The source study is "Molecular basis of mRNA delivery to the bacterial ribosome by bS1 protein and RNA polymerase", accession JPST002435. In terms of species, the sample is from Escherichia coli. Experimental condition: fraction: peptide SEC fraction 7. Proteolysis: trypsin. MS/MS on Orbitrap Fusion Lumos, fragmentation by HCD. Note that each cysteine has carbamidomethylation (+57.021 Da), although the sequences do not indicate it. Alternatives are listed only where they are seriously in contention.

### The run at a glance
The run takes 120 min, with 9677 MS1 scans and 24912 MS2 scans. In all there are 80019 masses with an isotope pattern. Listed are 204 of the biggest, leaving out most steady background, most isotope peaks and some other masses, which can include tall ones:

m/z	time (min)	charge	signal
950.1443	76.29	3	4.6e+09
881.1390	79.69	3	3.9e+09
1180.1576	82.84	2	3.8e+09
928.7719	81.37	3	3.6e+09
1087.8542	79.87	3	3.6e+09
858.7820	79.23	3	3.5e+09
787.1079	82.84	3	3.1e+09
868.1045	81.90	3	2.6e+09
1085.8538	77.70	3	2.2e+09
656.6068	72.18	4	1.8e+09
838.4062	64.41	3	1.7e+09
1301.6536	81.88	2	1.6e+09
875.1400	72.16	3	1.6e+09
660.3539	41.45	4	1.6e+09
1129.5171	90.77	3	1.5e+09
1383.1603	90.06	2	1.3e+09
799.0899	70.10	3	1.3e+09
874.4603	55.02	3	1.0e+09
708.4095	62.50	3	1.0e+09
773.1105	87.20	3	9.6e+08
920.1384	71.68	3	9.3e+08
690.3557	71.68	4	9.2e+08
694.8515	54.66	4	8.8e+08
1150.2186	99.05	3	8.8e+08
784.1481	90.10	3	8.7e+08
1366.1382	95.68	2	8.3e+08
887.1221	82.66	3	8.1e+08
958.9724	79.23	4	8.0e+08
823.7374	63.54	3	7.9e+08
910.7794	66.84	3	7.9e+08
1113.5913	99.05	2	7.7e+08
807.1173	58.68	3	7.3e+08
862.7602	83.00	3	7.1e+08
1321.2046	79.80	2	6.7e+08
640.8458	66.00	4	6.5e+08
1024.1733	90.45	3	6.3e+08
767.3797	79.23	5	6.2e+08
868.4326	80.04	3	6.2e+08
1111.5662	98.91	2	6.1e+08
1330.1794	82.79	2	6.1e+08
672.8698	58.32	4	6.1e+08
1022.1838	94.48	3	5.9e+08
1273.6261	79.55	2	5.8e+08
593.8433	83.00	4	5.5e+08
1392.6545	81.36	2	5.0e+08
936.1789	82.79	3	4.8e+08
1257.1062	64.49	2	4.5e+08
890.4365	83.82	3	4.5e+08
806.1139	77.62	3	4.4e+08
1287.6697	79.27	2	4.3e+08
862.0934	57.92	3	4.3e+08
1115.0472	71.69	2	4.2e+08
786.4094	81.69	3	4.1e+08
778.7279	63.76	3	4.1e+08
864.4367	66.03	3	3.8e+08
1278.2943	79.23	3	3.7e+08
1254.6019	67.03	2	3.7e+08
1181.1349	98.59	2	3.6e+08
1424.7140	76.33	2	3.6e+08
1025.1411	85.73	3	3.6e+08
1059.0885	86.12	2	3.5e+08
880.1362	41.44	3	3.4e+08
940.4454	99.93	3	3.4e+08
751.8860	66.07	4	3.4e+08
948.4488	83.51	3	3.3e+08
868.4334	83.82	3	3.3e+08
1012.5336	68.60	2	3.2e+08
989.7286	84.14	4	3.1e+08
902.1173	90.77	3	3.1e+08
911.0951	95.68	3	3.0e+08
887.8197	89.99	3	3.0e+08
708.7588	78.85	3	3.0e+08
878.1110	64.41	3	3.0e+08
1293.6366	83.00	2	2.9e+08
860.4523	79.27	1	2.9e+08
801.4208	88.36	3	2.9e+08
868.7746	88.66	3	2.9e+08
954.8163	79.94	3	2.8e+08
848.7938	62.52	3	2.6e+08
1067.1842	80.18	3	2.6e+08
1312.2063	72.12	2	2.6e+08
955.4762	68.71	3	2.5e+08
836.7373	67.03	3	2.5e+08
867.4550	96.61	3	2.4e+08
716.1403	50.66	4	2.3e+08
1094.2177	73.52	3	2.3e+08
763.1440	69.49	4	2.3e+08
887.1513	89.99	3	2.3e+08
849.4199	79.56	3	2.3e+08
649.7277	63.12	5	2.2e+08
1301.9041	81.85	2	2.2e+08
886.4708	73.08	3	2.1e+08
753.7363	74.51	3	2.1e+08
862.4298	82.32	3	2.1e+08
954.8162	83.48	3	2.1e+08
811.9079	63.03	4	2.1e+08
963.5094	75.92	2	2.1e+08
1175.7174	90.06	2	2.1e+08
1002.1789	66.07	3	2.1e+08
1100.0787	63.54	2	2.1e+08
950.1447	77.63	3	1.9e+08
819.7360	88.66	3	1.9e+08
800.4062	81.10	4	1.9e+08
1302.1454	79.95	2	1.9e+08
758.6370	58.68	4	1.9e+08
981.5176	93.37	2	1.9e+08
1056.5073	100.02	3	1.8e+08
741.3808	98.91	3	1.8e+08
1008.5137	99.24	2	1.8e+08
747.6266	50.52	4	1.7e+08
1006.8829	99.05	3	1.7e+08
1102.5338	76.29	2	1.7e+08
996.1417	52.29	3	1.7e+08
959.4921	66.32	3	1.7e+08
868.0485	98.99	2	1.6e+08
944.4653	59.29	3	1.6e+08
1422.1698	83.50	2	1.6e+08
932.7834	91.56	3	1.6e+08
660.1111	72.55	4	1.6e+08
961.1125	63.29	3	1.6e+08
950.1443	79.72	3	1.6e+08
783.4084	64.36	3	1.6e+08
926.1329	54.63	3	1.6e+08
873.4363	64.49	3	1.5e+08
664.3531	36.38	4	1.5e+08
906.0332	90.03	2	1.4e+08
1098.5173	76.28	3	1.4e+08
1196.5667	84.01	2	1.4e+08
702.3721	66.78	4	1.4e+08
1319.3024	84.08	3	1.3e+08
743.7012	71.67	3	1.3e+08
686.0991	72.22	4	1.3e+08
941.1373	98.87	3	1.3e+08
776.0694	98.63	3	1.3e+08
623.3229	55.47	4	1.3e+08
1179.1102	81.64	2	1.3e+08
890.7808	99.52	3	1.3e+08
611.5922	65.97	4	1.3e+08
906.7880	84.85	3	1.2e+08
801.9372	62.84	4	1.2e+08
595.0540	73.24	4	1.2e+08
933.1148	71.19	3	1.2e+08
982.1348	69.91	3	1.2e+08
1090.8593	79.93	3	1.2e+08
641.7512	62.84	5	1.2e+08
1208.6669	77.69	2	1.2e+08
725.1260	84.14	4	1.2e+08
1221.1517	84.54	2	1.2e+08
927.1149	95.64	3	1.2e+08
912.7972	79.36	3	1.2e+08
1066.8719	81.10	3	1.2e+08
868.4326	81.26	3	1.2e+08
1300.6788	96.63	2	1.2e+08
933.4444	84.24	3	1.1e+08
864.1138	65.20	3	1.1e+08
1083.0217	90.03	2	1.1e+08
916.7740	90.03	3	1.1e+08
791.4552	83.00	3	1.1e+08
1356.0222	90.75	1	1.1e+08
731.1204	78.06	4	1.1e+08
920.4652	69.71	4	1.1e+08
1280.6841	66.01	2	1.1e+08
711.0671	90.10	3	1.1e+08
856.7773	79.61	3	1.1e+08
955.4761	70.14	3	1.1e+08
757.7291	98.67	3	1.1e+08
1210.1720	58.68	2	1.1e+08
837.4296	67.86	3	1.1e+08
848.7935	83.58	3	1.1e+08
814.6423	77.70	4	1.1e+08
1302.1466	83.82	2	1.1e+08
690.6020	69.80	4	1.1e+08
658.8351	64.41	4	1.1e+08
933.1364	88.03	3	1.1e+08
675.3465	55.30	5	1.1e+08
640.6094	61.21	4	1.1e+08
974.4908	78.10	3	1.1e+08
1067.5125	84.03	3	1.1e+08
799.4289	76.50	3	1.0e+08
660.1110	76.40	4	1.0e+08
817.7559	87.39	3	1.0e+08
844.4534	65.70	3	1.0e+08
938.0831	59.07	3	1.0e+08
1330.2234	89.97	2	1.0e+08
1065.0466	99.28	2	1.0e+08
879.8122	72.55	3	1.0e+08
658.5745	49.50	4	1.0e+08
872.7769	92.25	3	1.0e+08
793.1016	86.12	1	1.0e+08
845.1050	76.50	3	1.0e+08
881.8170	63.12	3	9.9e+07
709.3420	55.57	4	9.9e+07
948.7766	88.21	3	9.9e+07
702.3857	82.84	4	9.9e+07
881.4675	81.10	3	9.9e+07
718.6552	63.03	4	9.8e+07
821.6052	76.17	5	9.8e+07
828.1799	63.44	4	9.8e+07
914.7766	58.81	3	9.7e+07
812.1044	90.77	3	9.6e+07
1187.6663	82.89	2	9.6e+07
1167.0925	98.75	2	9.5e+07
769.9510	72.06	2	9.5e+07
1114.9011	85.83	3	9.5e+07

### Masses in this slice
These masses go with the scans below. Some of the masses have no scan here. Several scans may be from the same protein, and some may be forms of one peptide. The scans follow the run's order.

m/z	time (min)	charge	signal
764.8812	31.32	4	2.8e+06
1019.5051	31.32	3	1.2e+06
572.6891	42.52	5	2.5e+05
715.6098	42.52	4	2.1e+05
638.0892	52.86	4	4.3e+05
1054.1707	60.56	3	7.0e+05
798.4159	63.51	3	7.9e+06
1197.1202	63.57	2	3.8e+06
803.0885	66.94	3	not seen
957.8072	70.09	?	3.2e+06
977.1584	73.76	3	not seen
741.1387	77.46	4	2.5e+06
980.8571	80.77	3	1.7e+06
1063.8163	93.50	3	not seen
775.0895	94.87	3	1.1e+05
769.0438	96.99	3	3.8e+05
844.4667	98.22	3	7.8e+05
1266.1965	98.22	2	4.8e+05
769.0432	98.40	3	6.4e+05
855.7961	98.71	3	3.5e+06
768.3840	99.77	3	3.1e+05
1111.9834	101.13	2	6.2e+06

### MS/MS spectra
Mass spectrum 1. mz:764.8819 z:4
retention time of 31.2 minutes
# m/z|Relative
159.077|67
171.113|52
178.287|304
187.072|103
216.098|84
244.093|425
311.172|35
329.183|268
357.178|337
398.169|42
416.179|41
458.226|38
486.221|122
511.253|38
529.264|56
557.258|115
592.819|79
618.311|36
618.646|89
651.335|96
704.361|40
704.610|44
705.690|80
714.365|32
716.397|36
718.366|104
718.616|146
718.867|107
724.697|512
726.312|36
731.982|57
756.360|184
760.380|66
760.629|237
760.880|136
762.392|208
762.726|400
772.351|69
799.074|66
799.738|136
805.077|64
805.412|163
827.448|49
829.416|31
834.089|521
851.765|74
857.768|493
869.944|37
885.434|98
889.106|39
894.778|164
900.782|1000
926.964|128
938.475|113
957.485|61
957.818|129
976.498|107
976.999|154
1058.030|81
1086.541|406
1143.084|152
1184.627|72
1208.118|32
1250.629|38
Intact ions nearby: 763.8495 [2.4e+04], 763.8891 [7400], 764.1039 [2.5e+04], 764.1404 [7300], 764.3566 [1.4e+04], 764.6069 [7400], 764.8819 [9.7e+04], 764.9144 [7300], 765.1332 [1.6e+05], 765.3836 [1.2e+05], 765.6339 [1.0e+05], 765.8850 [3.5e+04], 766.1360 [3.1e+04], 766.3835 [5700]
Proposed peptide: DAGIEASQIGYVNAHGTSTPAGDKAEAQAVK (very likely, 90%)
Source protein: 3-oxoacyl-[acyl-carrier-protein] synthase 2 (fabF, P0AAI7)
Fragment annotation: a2+ 159.077, internal GI 171.113, b2+ 187.072, a3+ 216.098, b3+ 244.093, a4+ 329.183, b4+ 357.178, internal EASQ 416.179, a5+ 458.226, b5+ 486.221, a6+ 529.264, b6+ 557.258, y12++ 592.819, y19+++ 618.311, y20+++ 651.335, y21+++ 705.690, y7+ 716.397, y29++++ 718.366, y29++++ 13C 718.616, y29++++ 13C2 718.867, y22+++ 724.697, precursor-H2O++++ 760.380, precursor-NH3++++ 760.629, precursor-NH3++++ 13C 760.880, y23+++ 762.392, y23+++ 13C 762.726, b8+ 772.351, y24+++ 805.077, y24+++ 13C 805.412, y25+++ 834.089, y26+++ 857.768, y18++ 869.944, b9+ 885.434, y27+++ 900.782, y19++ 926.964, y28+++ 938.475, y29+++ 957.485, y29+++ 13C 957.818, y20++ 976.498, y20++ 13C 976.999, y21++ 1058.030, y22++ 1086.541, y23++ 1143.084, y12+ 1184.627, y25++ 1250.629

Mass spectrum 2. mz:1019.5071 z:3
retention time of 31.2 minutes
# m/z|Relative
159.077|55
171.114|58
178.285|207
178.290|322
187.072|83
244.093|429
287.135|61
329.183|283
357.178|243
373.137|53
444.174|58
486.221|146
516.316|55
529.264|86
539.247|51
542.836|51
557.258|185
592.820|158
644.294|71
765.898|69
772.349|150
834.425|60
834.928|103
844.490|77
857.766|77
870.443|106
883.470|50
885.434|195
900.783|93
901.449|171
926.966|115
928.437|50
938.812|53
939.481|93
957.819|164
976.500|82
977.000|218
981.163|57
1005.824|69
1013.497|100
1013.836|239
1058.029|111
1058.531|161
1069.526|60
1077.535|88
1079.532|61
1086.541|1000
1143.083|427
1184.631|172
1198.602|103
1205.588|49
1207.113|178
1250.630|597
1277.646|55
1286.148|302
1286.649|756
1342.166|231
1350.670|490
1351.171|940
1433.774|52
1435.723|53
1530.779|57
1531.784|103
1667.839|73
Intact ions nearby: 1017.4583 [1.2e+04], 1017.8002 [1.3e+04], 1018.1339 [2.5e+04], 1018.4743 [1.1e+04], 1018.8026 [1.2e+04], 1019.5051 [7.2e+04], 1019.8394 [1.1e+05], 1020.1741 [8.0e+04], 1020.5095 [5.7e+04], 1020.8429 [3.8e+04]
The same neutral mass as scan 1, at another charge and at about the same time. Recurring here: that scan's y12+, y12++, y19++, y20++, y21++, y22++, y23++ and y25++.
Proposed peptide: DAGIEASQIGYVNAHGTSTPAGDKAEAQAVK (near certain, 99%)
Source protein: 3-oxoacyl-[acyl-carrier-protein] synthase 2 (fabF, P0AAI7)
Fragment annotation: a2+ 159.077, internal GI 171.114, b2+ 187.072, b3+ 244.093, internal ASQ 287.135, a4+ 329.183, b4+ 357.178, b5+ 486.221, y5+ 516.316, a6+ 529.264, b6-H2O+ 539.247, b6+ 557.258, y12++ 592.820, b7+ 644.294, y16++ 765.898, b8+ 772.349, y17++ 834.425, y17++ 13C 834.928, y8+ 844.490, b9+ 885.434, y19++ 926.966, b19-NH3++ 928.437, y20++ 976.500, y30+++ 981.163, precursor-H2O+++ 1013.497, precursor-NH3+++ 1013.836, y21++ 1058.029, y21++ 13C 1058.531, y22-H2O++ 1077.535, y22++ 1086.541, y23++ 1143.083, y12+ 1184.631, y24-NH3++ 1198.602, y24++ 1207.113, y25++ 1250.630, y26-NH3++ 1277.646, y26++ 1286.148, y26++ 13C 1286.649, y27-NH3++ 1342.166, y27++ 1350.670, y27++ 13C 1351.171, y29++ 1435.723, y16+ 1530.779, y16+ 13C 1531.784, y17+ 1667.839

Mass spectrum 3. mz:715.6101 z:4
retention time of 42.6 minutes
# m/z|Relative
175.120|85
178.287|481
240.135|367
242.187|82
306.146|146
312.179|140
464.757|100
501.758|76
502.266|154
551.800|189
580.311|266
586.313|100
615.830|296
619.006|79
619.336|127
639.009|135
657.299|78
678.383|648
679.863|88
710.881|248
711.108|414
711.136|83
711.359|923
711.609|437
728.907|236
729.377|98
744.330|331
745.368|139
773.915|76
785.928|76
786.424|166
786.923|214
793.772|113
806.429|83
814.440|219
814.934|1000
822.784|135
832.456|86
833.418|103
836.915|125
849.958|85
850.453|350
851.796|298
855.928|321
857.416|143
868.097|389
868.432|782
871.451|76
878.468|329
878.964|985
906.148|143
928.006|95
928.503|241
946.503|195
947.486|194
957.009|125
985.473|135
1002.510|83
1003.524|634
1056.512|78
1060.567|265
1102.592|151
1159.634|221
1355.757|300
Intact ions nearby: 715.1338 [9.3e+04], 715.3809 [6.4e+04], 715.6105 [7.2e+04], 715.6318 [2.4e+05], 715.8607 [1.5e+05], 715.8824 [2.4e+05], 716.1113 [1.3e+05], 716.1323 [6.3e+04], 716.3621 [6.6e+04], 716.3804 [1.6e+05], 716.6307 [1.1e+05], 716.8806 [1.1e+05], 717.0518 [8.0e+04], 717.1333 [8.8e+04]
Proposed peptide: EKPTFVYHFPASQASLAQISTEDHR (very likely, 90%)
Source protein: Elongation factor P--(R)-beta-lysine ligase (epmA, P0A8N9)
Fragment annotation: y1+ 175.120, b2-H2O+ 240.135, y2+ 312.179, b8++ 501.758, y5+ 657.299, precursor-H2O++++ 711.108, precursor-NH3++++ 711.359, precursor-NH3++++ 13C 711.609, y6+ 744.330, internal PTFVYH 745.368, b15-H2O++ 836.915, y16++ 855.928, y7+ 857.416, y23+++ 868.097, y23+++ 13C 868.432, y8+ 985.473, b8+ 1002.510, y9+ 1056.512
Further peaks fit a co-eluting peptide: AAYSSGKPAIGVGAGNTPVVIDETADIKR, charge 4, m/z 715.14; its peaks: b3+ 306.146, y7+ 832.456, b9+ 833.418, b10+ 946.503, y8+ 947.486, b11+ 1003.524, y9+ 1060.567, b12+ 1102.592, y10+ 1159.634, y12+ 1355.757

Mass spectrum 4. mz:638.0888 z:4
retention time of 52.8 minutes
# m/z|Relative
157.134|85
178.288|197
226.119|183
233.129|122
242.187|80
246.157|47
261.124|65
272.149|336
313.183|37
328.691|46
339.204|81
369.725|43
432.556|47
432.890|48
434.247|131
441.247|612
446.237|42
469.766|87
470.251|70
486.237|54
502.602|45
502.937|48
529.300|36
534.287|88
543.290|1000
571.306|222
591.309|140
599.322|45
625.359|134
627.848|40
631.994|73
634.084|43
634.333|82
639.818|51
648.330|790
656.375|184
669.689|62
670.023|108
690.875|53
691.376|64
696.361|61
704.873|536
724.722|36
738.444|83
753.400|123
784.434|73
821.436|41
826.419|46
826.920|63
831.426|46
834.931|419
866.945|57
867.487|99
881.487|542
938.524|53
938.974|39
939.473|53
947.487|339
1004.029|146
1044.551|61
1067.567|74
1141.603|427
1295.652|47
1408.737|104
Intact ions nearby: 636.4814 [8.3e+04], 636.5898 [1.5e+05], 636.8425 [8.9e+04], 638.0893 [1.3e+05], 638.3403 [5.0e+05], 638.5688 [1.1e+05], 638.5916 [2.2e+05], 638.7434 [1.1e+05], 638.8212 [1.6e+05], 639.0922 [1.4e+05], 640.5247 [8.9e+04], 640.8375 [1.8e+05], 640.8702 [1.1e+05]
Proposed peptide: RHFLALEAENNLPYPQLPAEAR (near certain, 99%)
Source protein: Uncharacterized protein YjjI (yjjI, P37342)
Fragment annotation: internal PQ 226.119, internal PY-CO 233.129, y2+ 246.157, internal PY 261.124, y5++ 272.149, b5++ 313.183, y6++ 328.691, internal PQL 339.204, b6++ 369.725, b11+++ 432.556, b11+++ 13C 432.890, b7++ 434.247, y8++ 441.247, y4+ 446.237, b8++ 469.766, b12+++ 470.251, internal PYPQ 486.237, b13+++ 502.602, b13+++ 13C 502.937, b9++ 534.287, y5+ 543.290, y10++ 571.306, b10++ 591.309, internal PYPQL 599.322, b5+ 625.359, y11++ 627.848, b16+++ 631.994, b11-NH3++ 639.818, b11++ 648.330, y6+ 656.375, b17+++ 669.689, b17+++ 13C 670.023, b12-NH3++ 696.361, b12++ 704.873, b6+ 738.444, b13++ 753.400, y7+ 784.434, b14-NH3++ 826.419, b14-NH3++ 13C 826.920, b14++ 834.931, b7+ 867.487, y8+ 881.487, b8+ 938.524, b16-NH3++ 938.974, b16-NH3++ 13C 939.473, b16++ 947.487, b17++ 1004.029, y9+ 1044.551, b9+ 1067.567, y10+ 1141.603, b11+ 1295.652, b12+ 1408.737

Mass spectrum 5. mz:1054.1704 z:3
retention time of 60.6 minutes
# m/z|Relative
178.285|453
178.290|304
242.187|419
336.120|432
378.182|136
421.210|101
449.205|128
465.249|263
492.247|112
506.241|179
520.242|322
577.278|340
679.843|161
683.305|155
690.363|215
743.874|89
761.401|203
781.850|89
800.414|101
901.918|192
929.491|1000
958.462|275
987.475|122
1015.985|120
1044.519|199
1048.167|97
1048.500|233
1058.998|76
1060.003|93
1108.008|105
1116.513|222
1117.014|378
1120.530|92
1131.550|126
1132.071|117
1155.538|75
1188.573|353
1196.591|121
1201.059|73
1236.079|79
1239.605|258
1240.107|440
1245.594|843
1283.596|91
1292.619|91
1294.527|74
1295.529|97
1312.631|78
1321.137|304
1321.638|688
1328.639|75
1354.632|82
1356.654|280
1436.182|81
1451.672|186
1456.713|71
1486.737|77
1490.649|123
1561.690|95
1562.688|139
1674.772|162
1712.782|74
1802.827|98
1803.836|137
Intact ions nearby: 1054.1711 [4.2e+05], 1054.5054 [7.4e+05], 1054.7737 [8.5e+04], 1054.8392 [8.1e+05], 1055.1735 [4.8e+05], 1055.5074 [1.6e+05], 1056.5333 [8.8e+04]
Proposed peptide: GDYLAYSEEEHPVALQLGGSDPAALAQCAK (near certain, 99%)
Source protein: tRNA-dihydrouridine(20/20a) synthase (dusA, Q8X5V6)
Fragment annotation: b3+ 336.120, y3+ 378.182, a4+ 421.210, b4+ 449.205, y9++ 465.249, a5+ 492.247, y4+ 506.241, b5+ 520.242, y5+ 577.278, y14++ 679.843, b6+ 683.305, y6+ 690.363, y15++ 743.874, y7+ 761.401, y16++ 800.414, b16++ 901.918, y9+ 929.491, b17++ 958.462, y10+ 1044.519, precursor-H2O+++ 1048.167, precursor-NH3+++ 1048.500, b20++ 1058.998, b21-NH3++ 1108.008, b21++ 1116.513, b21++ 13C 1117.014, y11+ 1131.550, y12+ 1188.573, b24++ 1236.079, y24++ 1239.605, y24++ 13C 1240.107, y13+ 1245.594, b25++ 1292.619, b11+ 1294.527, b11+ 13C 1295.529, y25-NH3++ 1312.631, y25++ 1321.137, y25++ 13C 1321.638, y26++ 1356.654, y15+ 1486.737, b13+ 1490.649, b14+ 1561.690, b14+ 13C 1562.688, b15+ 1674.772, b16+ 1802.827, b16+ 13C 1803.836

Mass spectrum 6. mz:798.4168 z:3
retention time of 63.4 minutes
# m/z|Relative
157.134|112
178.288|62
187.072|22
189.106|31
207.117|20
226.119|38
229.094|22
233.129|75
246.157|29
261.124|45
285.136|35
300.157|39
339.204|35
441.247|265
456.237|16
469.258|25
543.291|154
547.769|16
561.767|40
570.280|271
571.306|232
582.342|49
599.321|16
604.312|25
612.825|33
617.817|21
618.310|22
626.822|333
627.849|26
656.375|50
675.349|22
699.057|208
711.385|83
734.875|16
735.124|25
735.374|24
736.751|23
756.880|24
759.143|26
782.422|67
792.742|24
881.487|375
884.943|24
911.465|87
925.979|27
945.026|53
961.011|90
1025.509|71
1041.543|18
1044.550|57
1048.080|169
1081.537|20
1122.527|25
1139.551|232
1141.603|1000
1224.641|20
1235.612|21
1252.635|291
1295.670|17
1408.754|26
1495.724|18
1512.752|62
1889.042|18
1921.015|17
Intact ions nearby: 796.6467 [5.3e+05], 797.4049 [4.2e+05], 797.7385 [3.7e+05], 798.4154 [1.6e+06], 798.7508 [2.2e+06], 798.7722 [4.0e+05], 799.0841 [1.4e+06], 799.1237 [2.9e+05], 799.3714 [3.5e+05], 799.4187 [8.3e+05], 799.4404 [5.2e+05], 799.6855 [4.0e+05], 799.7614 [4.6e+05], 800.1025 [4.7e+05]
Compared with scan 4, this peptide measures about 156.10 Da lighter. Recurring here: that scan's y5+, y6+, y8+, y8++, y9+, y10+, y10++ and y11++. Moved by the same mass: that scan's b5+ to 469.258 (b4+ here), b6+ to 582.342 (b5+ here), b7+ to 711.385 (b6+ here), b8+ to 782.422 (b7+ here), b9+ to 911.465 (b8+ here).
Proposed peptide: HFLALEAENNLPYPQLPAEAR (near certain, 99%)
Source protein: Uncharacterized protein YjjI (yjjI, P37342)
Fragment annotation: internal PQ 226.119, internal NN 229.094, internal PY-CO 233.129, y2+ 246.157, internal PY 261.124, b2+ 285.136, internal PQL 339.204, y8++ 441.247, b8++ 456.237, b4+ 469.258, y5+ 543.291, b10-NH3++ 561.767, b10++ 570.280, y10++ 571.306, b5+ 582.342, internal PYPQL 599.321, b11-H2O++ 617.817, b11-NH3++ 618.310, b11++ 626.822, y11++ 627.849, y6+ 656.375, b12++ 675.349, b6+ 711.385, b13++ 756.880, b7+ 782.422, precursor-NH3+++ 792.742, y8+ 881.487, b8+ 911.465, b16++ 925.979, b9+ 1025.509, y9+ 1044.550, b10-NH3+ 1122.527, b10+ 1139.551, y10+ 1141.603, a11+ 1224.641, b11-NH3+ 1235.612, b11+ 1252.635, b13-NH3+ 1495.724, b13+ 1512.752

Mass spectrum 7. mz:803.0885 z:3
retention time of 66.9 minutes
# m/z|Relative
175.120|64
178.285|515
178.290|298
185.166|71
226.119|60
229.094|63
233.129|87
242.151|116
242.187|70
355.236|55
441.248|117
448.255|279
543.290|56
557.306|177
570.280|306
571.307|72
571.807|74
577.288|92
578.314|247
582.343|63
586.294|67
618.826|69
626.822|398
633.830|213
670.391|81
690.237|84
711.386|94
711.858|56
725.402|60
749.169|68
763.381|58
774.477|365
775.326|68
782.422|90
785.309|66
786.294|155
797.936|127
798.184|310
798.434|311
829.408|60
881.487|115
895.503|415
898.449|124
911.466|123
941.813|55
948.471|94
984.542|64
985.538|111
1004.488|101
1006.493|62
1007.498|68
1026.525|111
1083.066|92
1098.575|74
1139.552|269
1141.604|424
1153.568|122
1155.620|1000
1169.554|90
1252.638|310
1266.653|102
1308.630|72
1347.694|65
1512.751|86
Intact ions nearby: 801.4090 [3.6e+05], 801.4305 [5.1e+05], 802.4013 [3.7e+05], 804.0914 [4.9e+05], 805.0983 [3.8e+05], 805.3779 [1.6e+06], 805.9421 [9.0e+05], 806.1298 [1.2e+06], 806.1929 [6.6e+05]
Relative to scan 6, the neutral mass is about 14.02 Da heavier. Shared peaks include scan 6's b6+, b7+, b8+, b10+, b10++, b11+, b11++ and b13+. Shifted by that mass, divided by the ion's charge: scan 6's y5+ to 557.306, y6+ to 670.391, y8+ to 895.503, y8++ to 448.255, y10+ to 1155.620.
Proposed peptide: HFLALEAENNLPYPQLPAE[+14.0157]AR (very likely, 85%)
Source protein: Uncharacterized protein YjjI (yjjI, P37342)
Fragment annotation: y1+ 175.120, internal PQ 226.119, internal NN 229.094, internal QL 242.151, y8++ 448.255, y5+ 557.306, b10++ 570.280, y10++ 578.314, b5+ 582.343, b11++ 626.822, y6+ 670.391, b6+ 711.386, b7+ 782.422, y8+ 895.503, b8+ 911.466, b9-H2O+ 1007.498, b10+ 1139.552, y10+ 1155.620, b11+ 1252.638, b13+ 1512.751

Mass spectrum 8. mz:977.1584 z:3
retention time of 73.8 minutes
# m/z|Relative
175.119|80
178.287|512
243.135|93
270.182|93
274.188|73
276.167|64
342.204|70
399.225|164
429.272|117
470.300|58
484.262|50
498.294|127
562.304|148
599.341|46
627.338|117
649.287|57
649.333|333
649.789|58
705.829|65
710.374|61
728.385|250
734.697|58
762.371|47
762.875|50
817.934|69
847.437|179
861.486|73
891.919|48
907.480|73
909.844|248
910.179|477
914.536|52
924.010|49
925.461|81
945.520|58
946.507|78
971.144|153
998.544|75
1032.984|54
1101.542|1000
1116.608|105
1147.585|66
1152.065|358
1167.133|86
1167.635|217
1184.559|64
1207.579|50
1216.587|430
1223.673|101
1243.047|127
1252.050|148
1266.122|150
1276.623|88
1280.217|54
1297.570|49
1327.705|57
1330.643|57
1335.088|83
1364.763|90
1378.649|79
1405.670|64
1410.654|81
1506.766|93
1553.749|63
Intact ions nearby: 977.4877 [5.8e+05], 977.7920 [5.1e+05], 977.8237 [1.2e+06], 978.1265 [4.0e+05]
Proposed peptide: GVLEVETPCMSQATVTDIHLVPFETR (very likely, 90%)
Source protein: Elongation factor P--(R)-beta-lysine ligase (epmA, P0A8N9)
Fragment annotation: y1+ 175.119, internal LE 243.135, b3+ 270.182, y2+ 276.167, internal VLE 342.204, b4+ 399.225, a5+ 470.300, b5+ 498.294, a6+ 599.341, b6+ 627.338, y5+ 649.333, b7-H2O+ 710.374, b7+ 728.385, y7+ 861.486, y16++ 907.480, precursor-H2O+++ 971.144, y8+ 998.544, y19++ 1101.542, y20++ 1152.065, y21-H2O++ 1207.579, y21++ 1216.587, y22++ 1266.122, y11+ 1327.705, y23++ 1330.643

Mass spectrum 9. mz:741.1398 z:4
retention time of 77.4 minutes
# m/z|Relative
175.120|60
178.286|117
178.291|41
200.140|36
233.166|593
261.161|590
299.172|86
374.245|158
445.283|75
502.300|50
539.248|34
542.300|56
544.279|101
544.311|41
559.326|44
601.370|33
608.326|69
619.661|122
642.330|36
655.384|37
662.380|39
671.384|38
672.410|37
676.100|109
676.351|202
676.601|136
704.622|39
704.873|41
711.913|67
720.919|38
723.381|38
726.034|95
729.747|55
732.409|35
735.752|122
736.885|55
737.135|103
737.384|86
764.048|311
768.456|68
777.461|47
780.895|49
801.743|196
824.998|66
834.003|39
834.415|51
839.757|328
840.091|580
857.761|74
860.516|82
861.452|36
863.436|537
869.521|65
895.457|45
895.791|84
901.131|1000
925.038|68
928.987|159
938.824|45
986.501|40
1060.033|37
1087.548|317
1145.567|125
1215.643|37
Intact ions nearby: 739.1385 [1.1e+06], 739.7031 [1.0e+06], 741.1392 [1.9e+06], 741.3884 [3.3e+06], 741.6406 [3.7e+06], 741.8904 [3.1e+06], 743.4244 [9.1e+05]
Proposed peptide: FLLANLNGFDPAKDMVKPEEMVVLDR (near certain, 99%)
Source protein: Isoleucine--tRNA ligase (ileS, Q8XA49)
Fragment annotation: y1+ 175.120, internal AK 200.140, a2+ 233.166, b2+ 261.161, internal LAN 299.172, b3+ 374.245, b4+ 445.283, y4+ 502.300, b5-NH3+ 542.300, y9++ 544.279, b5+ 559.326, y5+ 601.370, y10++ 608.326, y16+++ 619.661, internal PAKDMV 642.330, b6-NH3+ 655.384, b6+ 672.410, y24++++ 676.100, y24++++ 13C 676.351, y24++++ 13C2 676.601, y12++ 723.381, y19+++ 726.034, y6+ 732.409, precursor-NH3++++ 736.885, precursor-NH3++++ 13C 737.135, precursor-NH3++++ 13C2 737.384, y20+++ 764.048, y13++ 780.895, y21+++ 801.743, y22+++ 839.757, y22+++ 13C 840.091, y7+ 861.452, y23+++ 863.436, y24+++ 901.131, y16++ 928.987, y25+++ 938.824, y17++ 986.501, y18++ 1060.033, y9+ 1087.548, y20++ 1145.567, y10+ 1215.643

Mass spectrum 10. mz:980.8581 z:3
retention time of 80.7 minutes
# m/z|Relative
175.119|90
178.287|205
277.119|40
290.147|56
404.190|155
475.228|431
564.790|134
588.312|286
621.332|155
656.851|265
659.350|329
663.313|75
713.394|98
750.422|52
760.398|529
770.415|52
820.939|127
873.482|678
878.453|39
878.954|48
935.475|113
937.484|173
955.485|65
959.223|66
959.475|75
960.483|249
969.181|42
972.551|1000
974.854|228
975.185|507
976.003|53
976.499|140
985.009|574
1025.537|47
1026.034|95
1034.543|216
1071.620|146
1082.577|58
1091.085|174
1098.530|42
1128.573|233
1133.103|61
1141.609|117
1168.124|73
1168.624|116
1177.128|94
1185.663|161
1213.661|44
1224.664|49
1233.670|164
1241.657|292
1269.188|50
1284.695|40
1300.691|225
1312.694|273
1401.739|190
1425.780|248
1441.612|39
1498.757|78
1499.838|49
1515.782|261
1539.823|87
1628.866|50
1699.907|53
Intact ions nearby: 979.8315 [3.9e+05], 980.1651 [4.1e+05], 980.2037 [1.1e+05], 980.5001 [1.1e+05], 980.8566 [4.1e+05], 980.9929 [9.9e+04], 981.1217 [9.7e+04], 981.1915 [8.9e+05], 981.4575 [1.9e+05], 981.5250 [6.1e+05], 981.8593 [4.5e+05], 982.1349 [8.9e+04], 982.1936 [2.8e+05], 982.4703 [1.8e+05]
Proposed peptide: FETERPSLPAIALNTDNVVLTAIANDR (near certain, 99%)
Source protein: DnaA initiator-associating protein DiaA (diaA, P66818)
Fragment annotation: y1+ 175.119, b2+ 277.119, y2+ 290.147, y3+ 404.190, y4+ 475.228, b10++ 564.790, y5+ 588.312, b11++ 621.332, b12++ 656.851, y6+ 659.350, b5+ 663.313, b13++ 713.394, y7+ 760.398, b14++ 770.415, b15++ 820.939, y8+ 873.482, b16++ 878.453, b16++ 13C 878.954, b17++ 935.475, b8+ 960.483, y9+ 972.551, precursor-H2O+++ 974.854, precursor-NH3+++ 975.185, b18-H2O++ 976.003, b18-NH3++ 976.499, b18++ 985.009, b19-H2O++ 1025.537, b19-NH3++ 1026.034, b19++ 1034.543, y10+ 1071.620, b20-NH3++ 1082.577, b20++ 1091.085, b10+ 1128.573, b21-NH3++ 1133.103, b21++ 1141.609, b22-H2O++ 1168.124, b22-H2O++ 13C 1168.624, b22++ 1177.128, y11+ 1185.663, a11+ 1213.661, b23-H2O++ 1224.664, b23++ 1233.670, b11+ 1241.657, b24++ 1269.188, a12+ 1284.695, y12+ 1300.691, b12+ 1312.694, y13+ 1401.739, b13+ 1425.780, y14-NH3+ 1498.757, y14+ 1515.782, b14+ 1539.823, y15+ 1628.866, y16+ 1699.907

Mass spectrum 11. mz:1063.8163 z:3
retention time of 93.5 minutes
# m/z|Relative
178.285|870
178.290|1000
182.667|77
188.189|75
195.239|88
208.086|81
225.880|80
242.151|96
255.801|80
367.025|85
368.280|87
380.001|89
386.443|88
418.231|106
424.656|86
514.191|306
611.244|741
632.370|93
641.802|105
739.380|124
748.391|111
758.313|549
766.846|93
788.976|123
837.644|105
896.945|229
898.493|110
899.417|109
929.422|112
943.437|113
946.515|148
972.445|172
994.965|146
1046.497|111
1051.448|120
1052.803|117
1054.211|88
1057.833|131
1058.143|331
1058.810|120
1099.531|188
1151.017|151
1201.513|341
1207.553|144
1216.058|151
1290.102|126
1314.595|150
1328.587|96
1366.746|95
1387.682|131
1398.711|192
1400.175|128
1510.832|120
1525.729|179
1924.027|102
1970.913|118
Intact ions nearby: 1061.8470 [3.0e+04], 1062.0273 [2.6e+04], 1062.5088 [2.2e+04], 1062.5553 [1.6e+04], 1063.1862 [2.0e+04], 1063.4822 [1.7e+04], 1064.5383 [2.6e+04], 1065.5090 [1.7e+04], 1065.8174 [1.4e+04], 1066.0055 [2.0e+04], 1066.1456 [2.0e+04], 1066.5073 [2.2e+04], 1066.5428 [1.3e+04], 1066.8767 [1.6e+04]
Proposed peptide: IQEMHM[+15.9949]LTVNCLCDLIDNTLFPHQDD with an M+1 precursor (toss-up, 50%); alternatively IQEM[+15.9949]HMLTVNCLCDLIDNTLFPHQDD with an M+1 precursor (toss-up, 40%)
Source protein: DnaA initiator-associating protein DiaA (diaA, P66818)
Fragment annotation (first sequence): b2+ 242.151, y4+ 514.191, y5+ 611.244, y6+ 758.313, b7+ 899.417, y8+ 972.445, b9+ 1099.531, b19-NH3++ 1151.017, y10+ 1201.513, b20-NH3++ 1207.553, b20++ 1216.058, y11+ 1314.595

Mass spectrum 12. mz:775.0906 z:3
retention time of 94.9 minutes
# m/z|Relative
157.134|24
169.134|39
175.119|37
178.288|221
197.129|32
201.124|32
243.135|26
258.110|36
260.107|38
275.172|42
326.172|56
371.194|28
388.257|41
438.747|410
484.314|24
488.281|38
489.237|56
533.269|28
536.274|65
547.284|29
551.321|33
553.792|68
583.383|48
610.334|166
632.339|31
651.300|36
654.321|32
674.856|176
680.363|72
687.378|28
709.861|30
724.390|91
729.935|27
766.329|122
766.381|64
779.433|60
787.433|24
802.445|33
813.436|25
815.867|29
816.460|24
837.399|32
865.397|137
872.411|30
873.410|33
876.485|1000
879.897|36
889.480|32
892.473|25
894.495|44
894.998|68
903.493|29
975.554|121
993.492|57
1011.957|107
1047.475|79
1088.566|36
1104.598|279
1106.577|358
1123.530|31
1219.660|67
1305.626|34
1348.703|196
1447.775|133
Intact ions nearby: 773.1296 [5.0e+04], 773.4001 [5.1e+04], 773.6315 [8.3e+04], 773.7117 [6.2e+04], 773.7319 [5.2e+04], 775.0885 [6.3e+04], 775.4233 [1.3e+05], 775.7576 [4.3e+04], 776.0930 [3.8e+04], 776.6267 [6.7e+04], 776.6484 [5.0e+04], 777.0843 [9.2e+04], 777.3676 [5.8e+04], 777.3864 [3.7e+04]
Proposed peptide: no reliable match

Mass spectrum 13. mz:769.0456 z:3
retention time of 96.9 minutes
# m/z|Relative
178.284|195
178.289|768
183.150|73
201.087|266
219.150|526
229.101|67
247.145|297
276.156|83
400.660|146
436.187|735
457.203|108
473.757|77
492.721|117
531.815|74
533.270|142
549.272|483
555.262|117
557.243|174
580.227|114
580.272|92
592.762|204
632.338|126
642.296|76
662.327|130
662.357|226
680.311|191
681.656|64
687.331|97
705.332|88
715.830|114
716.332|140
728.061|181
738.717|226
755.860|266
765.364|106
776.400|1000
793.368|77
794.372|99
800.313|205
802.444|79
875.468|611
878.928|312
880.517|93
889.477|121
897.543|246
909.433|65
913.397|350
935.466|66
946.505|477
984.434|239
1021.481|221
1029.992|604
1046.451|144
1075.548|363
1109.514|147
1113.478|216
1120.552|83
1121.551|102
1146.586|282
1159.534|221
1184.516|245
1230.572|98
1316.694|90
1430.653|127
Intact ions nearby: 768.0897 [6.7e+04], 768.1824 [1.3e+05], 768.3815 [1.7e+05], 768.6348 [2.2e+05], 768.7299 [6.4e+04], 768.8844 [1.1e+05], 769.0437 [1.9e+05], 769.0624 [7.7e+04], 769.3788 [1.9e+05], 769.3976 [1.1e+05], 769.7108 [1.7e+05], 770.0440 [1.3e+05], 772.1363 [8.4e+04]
Proposed peptide: FVPMFGM[+15.9949]YGLAEAVNLLCEK (toss-up, 55%); alternatively FVPM[+15.9949]FGMYGLAEAVNLLCEK (toss-up, 45%)
Source protein: Uncharacterized protein YjjI (yjjI, P37342)
Fragment annotation (first sequence): internal AE 201.087, a2+ 219.150, internal PM 229.101, b2+ 247.145, y2+ 276.156, y3+ 436.187, y8++ 473.757, y4+ 549.272, internal PMFGM[+15.9949] 580.227, y5+ 662.357, y6+ 776.400, y7+ 875.468, y8+ 946.505, y18-NH3++ 1021.481, y18++ 1029.992, b9+ 1046.451, y9+ 1075.548, y10+ 1146.586, b10+ 1159.534, b11+ 1230.572, y12+ 1316.694, b13+ 1430.653
Further peaks fit a co-eluting peptide: HEIISEAEAEVAEIQEQFQSGLVTAGER, charge 4, m/z 768.38; its peaks: y5+ 533.270, y6+ 632.338, y8+ 802.444, y9+ 889.477, b8+ 909.433, b10+ 1109.514

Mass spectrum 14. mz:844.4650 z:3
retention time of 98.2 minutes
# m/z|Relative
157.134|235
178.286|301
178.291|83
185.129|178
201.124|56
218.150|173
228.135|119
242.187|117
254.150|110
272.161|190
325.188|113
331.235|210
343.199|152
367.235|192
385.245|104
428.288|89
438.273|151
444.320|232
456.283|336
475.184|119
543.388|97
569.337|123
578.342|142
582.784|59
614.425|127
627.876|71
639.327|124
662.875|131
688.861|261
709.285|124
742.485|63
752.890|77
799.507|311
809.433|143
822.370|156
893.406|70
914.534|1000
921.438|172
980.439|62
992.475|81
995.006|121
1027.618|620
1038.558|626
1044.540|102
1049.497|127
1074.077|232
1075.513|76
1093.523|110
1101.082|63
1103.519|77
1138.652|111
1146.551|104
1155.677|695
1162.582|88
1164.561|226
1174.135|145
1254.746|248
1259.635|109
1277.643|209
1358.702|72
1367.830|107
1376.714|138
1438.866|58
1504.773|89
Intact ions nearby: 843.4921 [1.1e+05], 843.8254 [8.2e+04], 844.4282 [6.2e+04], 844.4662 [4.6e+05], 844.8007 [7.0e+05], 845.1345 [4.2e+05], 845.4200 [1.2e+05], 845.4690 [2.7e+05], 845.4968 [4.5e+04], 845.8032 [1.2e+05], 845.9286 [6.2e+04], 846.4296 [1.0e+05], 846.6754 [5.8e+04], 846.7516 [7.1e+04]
Proposed peptide: AISIAPDFDYALVQIDGQAVILAK (near certain, 99%)
Source protein: Isoleucine--tRNA ligase (ileS, Q8XA49)
Fragment annotation: a2+ 157.134, b2+ 185.129, y2-NH3+ 201.124, y2+ 218.150, internal VQ 228.135, b3-H2O+ 254.150, b3+ 272.161, y3+ 331.235, b4-H2O+ 367.235, b4+ 385.245, a5+ 428.288, b5-H2O+ 438.273, y4+ 444.320, b5+ 456.283, internal PDFD 475.184, y5+ 543.388, y11-H2O++ 569.337, y11++ 578.342, y6+ 614.425, y12++ 627.876, internal PDFDYA 709.285, y7+ 742.485, y8+ 799.507, y9+ 914.534, y10+ 1027.618, y19++ 1038.558, y20++ 1074.077, b10-H2O+ 1075.513, b10+ 1093.523, y11-NH3+ 1138.652, b11-H2O+ 1146.551, y11+ 1155.677, b11+ 1164.561, y22++ 1174.135, y12+ 1254.746, b12-H2O+ 1259.635, b12+ 1277.643, b13-H2O+ 1358.702, y13+ 1367.830, b13+ 1376.714, y14+ 1438.866, b14+ 1504.773

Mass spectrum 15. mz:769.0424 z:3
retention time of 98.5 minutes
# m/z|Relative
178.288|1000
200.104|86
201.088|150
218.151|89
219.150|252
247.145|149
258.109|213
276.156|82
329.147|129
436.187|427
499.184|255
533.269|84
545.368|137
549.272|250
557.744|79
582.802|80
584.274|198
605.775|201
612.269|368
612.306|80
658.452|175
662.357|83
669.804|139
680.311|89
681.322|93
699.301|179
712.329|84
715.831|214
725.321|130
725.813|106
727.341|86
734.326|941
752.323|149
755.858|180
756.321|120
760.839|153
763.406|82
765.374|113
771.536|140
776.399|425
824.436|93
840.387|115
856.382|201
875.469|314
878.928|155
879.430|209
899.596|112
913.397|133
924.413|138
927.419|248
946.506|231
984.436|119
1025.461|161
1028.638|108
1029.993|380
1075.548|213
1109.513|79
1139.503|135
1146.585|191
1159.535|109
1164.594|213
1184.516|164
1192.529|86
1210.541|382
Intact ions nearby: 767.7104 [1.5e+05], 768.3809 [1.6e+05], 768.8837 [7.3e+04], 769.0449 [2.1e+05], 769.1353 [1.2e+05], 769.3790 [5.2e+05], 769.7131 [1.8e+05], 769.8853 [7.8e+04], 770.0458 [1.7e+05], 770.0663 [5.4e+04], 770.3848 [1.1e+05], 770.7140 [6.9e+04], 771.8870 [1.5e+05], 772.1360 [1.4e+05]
Proposed peptide: FVPMFGM[+15.9949]YGLAEAVNLLCEK (toss-up, 55%); alternatively FVPM[+15.9949]FGMYGLAEAVNLLCEK (toss-up, 40%)
Source protein: Uncharacterized protein YjjI (yjjI, P37342)
Fragment annotation (first sequence): a2+ 219.150, b2+ 247.145, y2+ 276.156, y3+ 436.187, y4+ 549.272, y5+ 662.357, y6+ 776.399, y7+ 875.469, y8+ 946.506, y18++ 1029.993, y9+ 1075.548, y10+ 1146.585, b10+ 1159.535

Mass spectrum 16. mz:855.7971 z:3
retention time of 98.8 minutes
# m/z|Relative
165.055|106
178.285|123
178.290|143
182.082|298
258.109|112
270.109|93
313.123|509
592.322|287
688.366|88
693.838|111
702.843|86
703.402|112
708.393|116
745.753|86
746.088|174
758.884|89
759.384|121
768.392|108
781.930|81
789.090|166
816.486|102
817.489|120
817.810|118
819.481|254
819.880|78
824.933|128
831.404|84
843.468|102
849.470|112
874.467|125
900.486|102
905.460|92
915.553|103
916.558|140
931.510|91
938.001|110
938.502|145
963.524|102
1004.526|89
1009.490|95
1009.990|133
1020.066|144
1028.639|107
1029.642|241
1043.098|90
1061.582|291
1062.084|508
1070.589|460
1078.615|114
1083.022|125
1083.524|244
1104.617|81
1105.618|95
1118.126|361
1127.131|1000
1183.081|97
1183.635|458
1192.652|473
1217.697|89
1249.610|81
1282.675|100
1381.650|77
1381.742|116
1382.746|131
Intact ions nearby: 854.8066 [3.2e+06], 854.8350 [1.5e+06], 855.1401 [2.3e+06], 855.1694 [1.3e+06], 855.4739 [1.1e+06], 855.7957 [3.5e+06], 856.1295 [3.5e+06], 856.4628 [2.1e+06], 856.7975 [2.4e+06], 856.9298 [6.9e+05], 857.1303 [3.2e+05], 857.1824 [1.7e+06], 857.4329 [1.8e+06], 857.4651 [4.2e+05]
Proposed peptide: KISPFFVPSTIVNMVAGHLTIMY (near certain, 99%)
Source protein: 3-oxoacyl-[acyl-carrier-protein] synthase 2 (fabF, P0AAI7)
Fragment annotation: y1+ 182.082, y2+ 313.123, y6-H2O+ 759.384, b7+ 819.481, y8+ 905.460, b18++ 963.524, y9+ 1004.526, b19++ 1020.066, b20-H2O++ 1061.582, b20-NH3++ 1062.084, b20++ 1070.589, b10+ 1104.617, b10+ 13C 1105.618, b21-H2O++ 1118.126, b21++ 1127.131, b22++ 1192.652, b11+ 1217.697, y11+ 1249.610

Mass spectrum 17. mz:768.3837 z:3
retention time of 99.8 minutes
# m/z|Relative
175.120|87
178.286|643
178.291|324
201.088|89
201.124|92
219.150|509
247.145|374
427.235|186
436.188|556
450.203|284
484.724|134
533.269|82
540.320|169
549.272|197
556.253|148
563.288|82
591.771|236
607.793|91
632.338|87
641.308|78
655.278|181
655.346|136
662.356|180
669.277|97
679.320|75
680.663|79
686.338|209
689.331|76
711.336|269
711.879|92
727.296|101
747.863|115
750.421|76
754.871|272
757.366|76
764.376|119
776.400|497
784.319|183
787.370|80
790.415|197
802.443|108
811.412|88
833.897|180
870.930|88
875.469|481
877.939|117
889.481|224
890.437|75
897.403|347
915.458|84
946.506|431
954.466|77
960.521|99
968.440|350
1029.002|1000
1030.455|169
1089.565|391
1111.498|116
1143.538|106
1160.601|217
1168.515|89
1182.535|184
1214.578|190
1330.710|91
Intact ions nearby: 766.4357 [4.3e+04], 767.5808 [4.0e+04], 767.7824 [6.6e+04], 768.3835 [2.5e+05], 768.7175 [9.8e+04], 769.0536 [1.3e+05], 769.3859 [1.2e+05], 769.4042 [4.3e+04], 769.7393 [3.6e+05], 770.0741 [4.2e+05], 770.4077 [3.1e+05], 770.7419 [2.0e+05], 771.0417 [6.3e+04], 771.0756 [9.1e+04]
Proposed peptide: FVPMFGMYGLAE[+14.0157]AVNLLCEK (very likely, 90%)
Source protein: Uncharacterized protein YjjI (yjjI, P37342)
Fragment annotation: a2+ 219.150, b2+ 247.145, y3+ 436.188, y4+ 549.272, y5+ 662.356, y18+++ 686.338, internal PMFGMY 727.296, y6+ 776.400, y7+ 875.469, y8+ 946.506, y18++ 1029.002, b9+ 1030.455, y9+ 1089.565, b10+ 1143.538, y10+ 1160.601, b11+ 1214.578, y12+ 1330.710

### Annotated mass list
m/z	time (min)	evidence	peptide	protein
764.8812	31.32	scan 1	DAGIEASQIGYVNAHGTSTPAGDKAEAQAVK	fabF
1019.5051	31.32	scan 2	DAGIEASQIGYVNAHGTSTPAGDKAEAQAVK	fabF
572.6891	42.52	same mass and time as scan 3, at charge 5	EKPTFVYHFPASQASLAQISTEDHR	epmA
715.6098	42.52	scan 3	EKPTFVYHFPASQASLAQISTEDHR	epmA
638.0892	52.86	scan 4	RHFLALEAENNLPYPQLPAEAR	yjjI
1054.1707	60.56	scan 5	GDYLAYSEEEHPVALQLGGSDPAALAQCAK	dusA
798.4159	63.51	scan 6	HFLALEAENNLPYPQLPAEAR	yjjI
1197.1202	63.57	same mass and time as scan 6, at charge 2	HFLALEAENNLPYPQLPAEAR	yjjI
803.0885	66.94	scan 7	HFLALEAENNLPYPQLPAE[+14.0157]AR	yjjI
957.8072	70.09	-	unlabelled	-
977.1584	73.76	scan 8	GVLEVETPCMSQATVTDIHLVPFETR	epmA
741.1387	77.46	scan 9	FLLANLNGFDPAKDMVKPEEMVVLDR	ileS
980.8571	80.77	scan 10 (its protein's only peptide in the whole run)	FETERPSLPAIALNTDNVVLTAIANDR	diaA (rests on one peptide)
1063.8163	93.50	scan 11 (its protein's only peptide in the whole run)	IQEMHM[+15.9949]LTVNCLCDLIDNTLFPHQDD with an M+1 precursor (site uncertain)	diaA (rests on one peptide)
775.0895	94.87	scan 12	unlabelled	-
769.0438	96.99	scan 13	FVPMFGM[+15.9949]YGLAEAVNLLCEK (site uncertain)	yjjI
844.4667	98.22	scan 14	AISIAPDFDYALVQIDGQAVILAK	ileS
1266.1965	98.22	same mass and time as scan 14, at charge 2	AISIAPDFDYALVQIDGQAVILAK	ileS
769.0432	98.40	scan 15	FVPMFGM[+15.9949]YGLAEAVNLLCEK (site uncertain)	yjjI
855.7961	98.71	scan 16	KISPFFVPSTIVNMVAGHLTIMY	fabF
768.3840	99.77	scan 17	FVPMFGMYGLAE[+14.0157]AVNLLCEK	yjjI
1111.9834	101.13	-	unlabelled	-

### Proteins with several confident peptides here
- Scans 1, 2 and 16: 2 peptides of 3-oxoacyl-[acyl-carrier-protein] synthase 2 (fabF, P0AAI7). These scans cover residues 129-151 and 290-320 of its 413 residues.
- Scans 3 and 8: 2 peptides of Elongation factor P--(R)-beta-lysine ligase (epmA, P0A8N9). These scans cover residues 34-59 and 207-231 of its 325 residues.
- Scans 4, 6, 7, 13, 15 and 17: 3 peptides of Uncharacterized protein YjjI (yjjI, P37342). These scans cover residues 28-49 and 313-332 of its 516 residues.
- Scans 9 and 14: 2 peptides of Isoleucine--tRNA ligase (ileS, Q8XA49). These scans cover residues 252-275 and 661-686 of its 938 residues.
- Scans 10 and 11: 2 peptides of DnaA initiator-associating protein DiaA (diaA, P66818). These scans cover residues 67-93 and 171-196 of its 196 residues.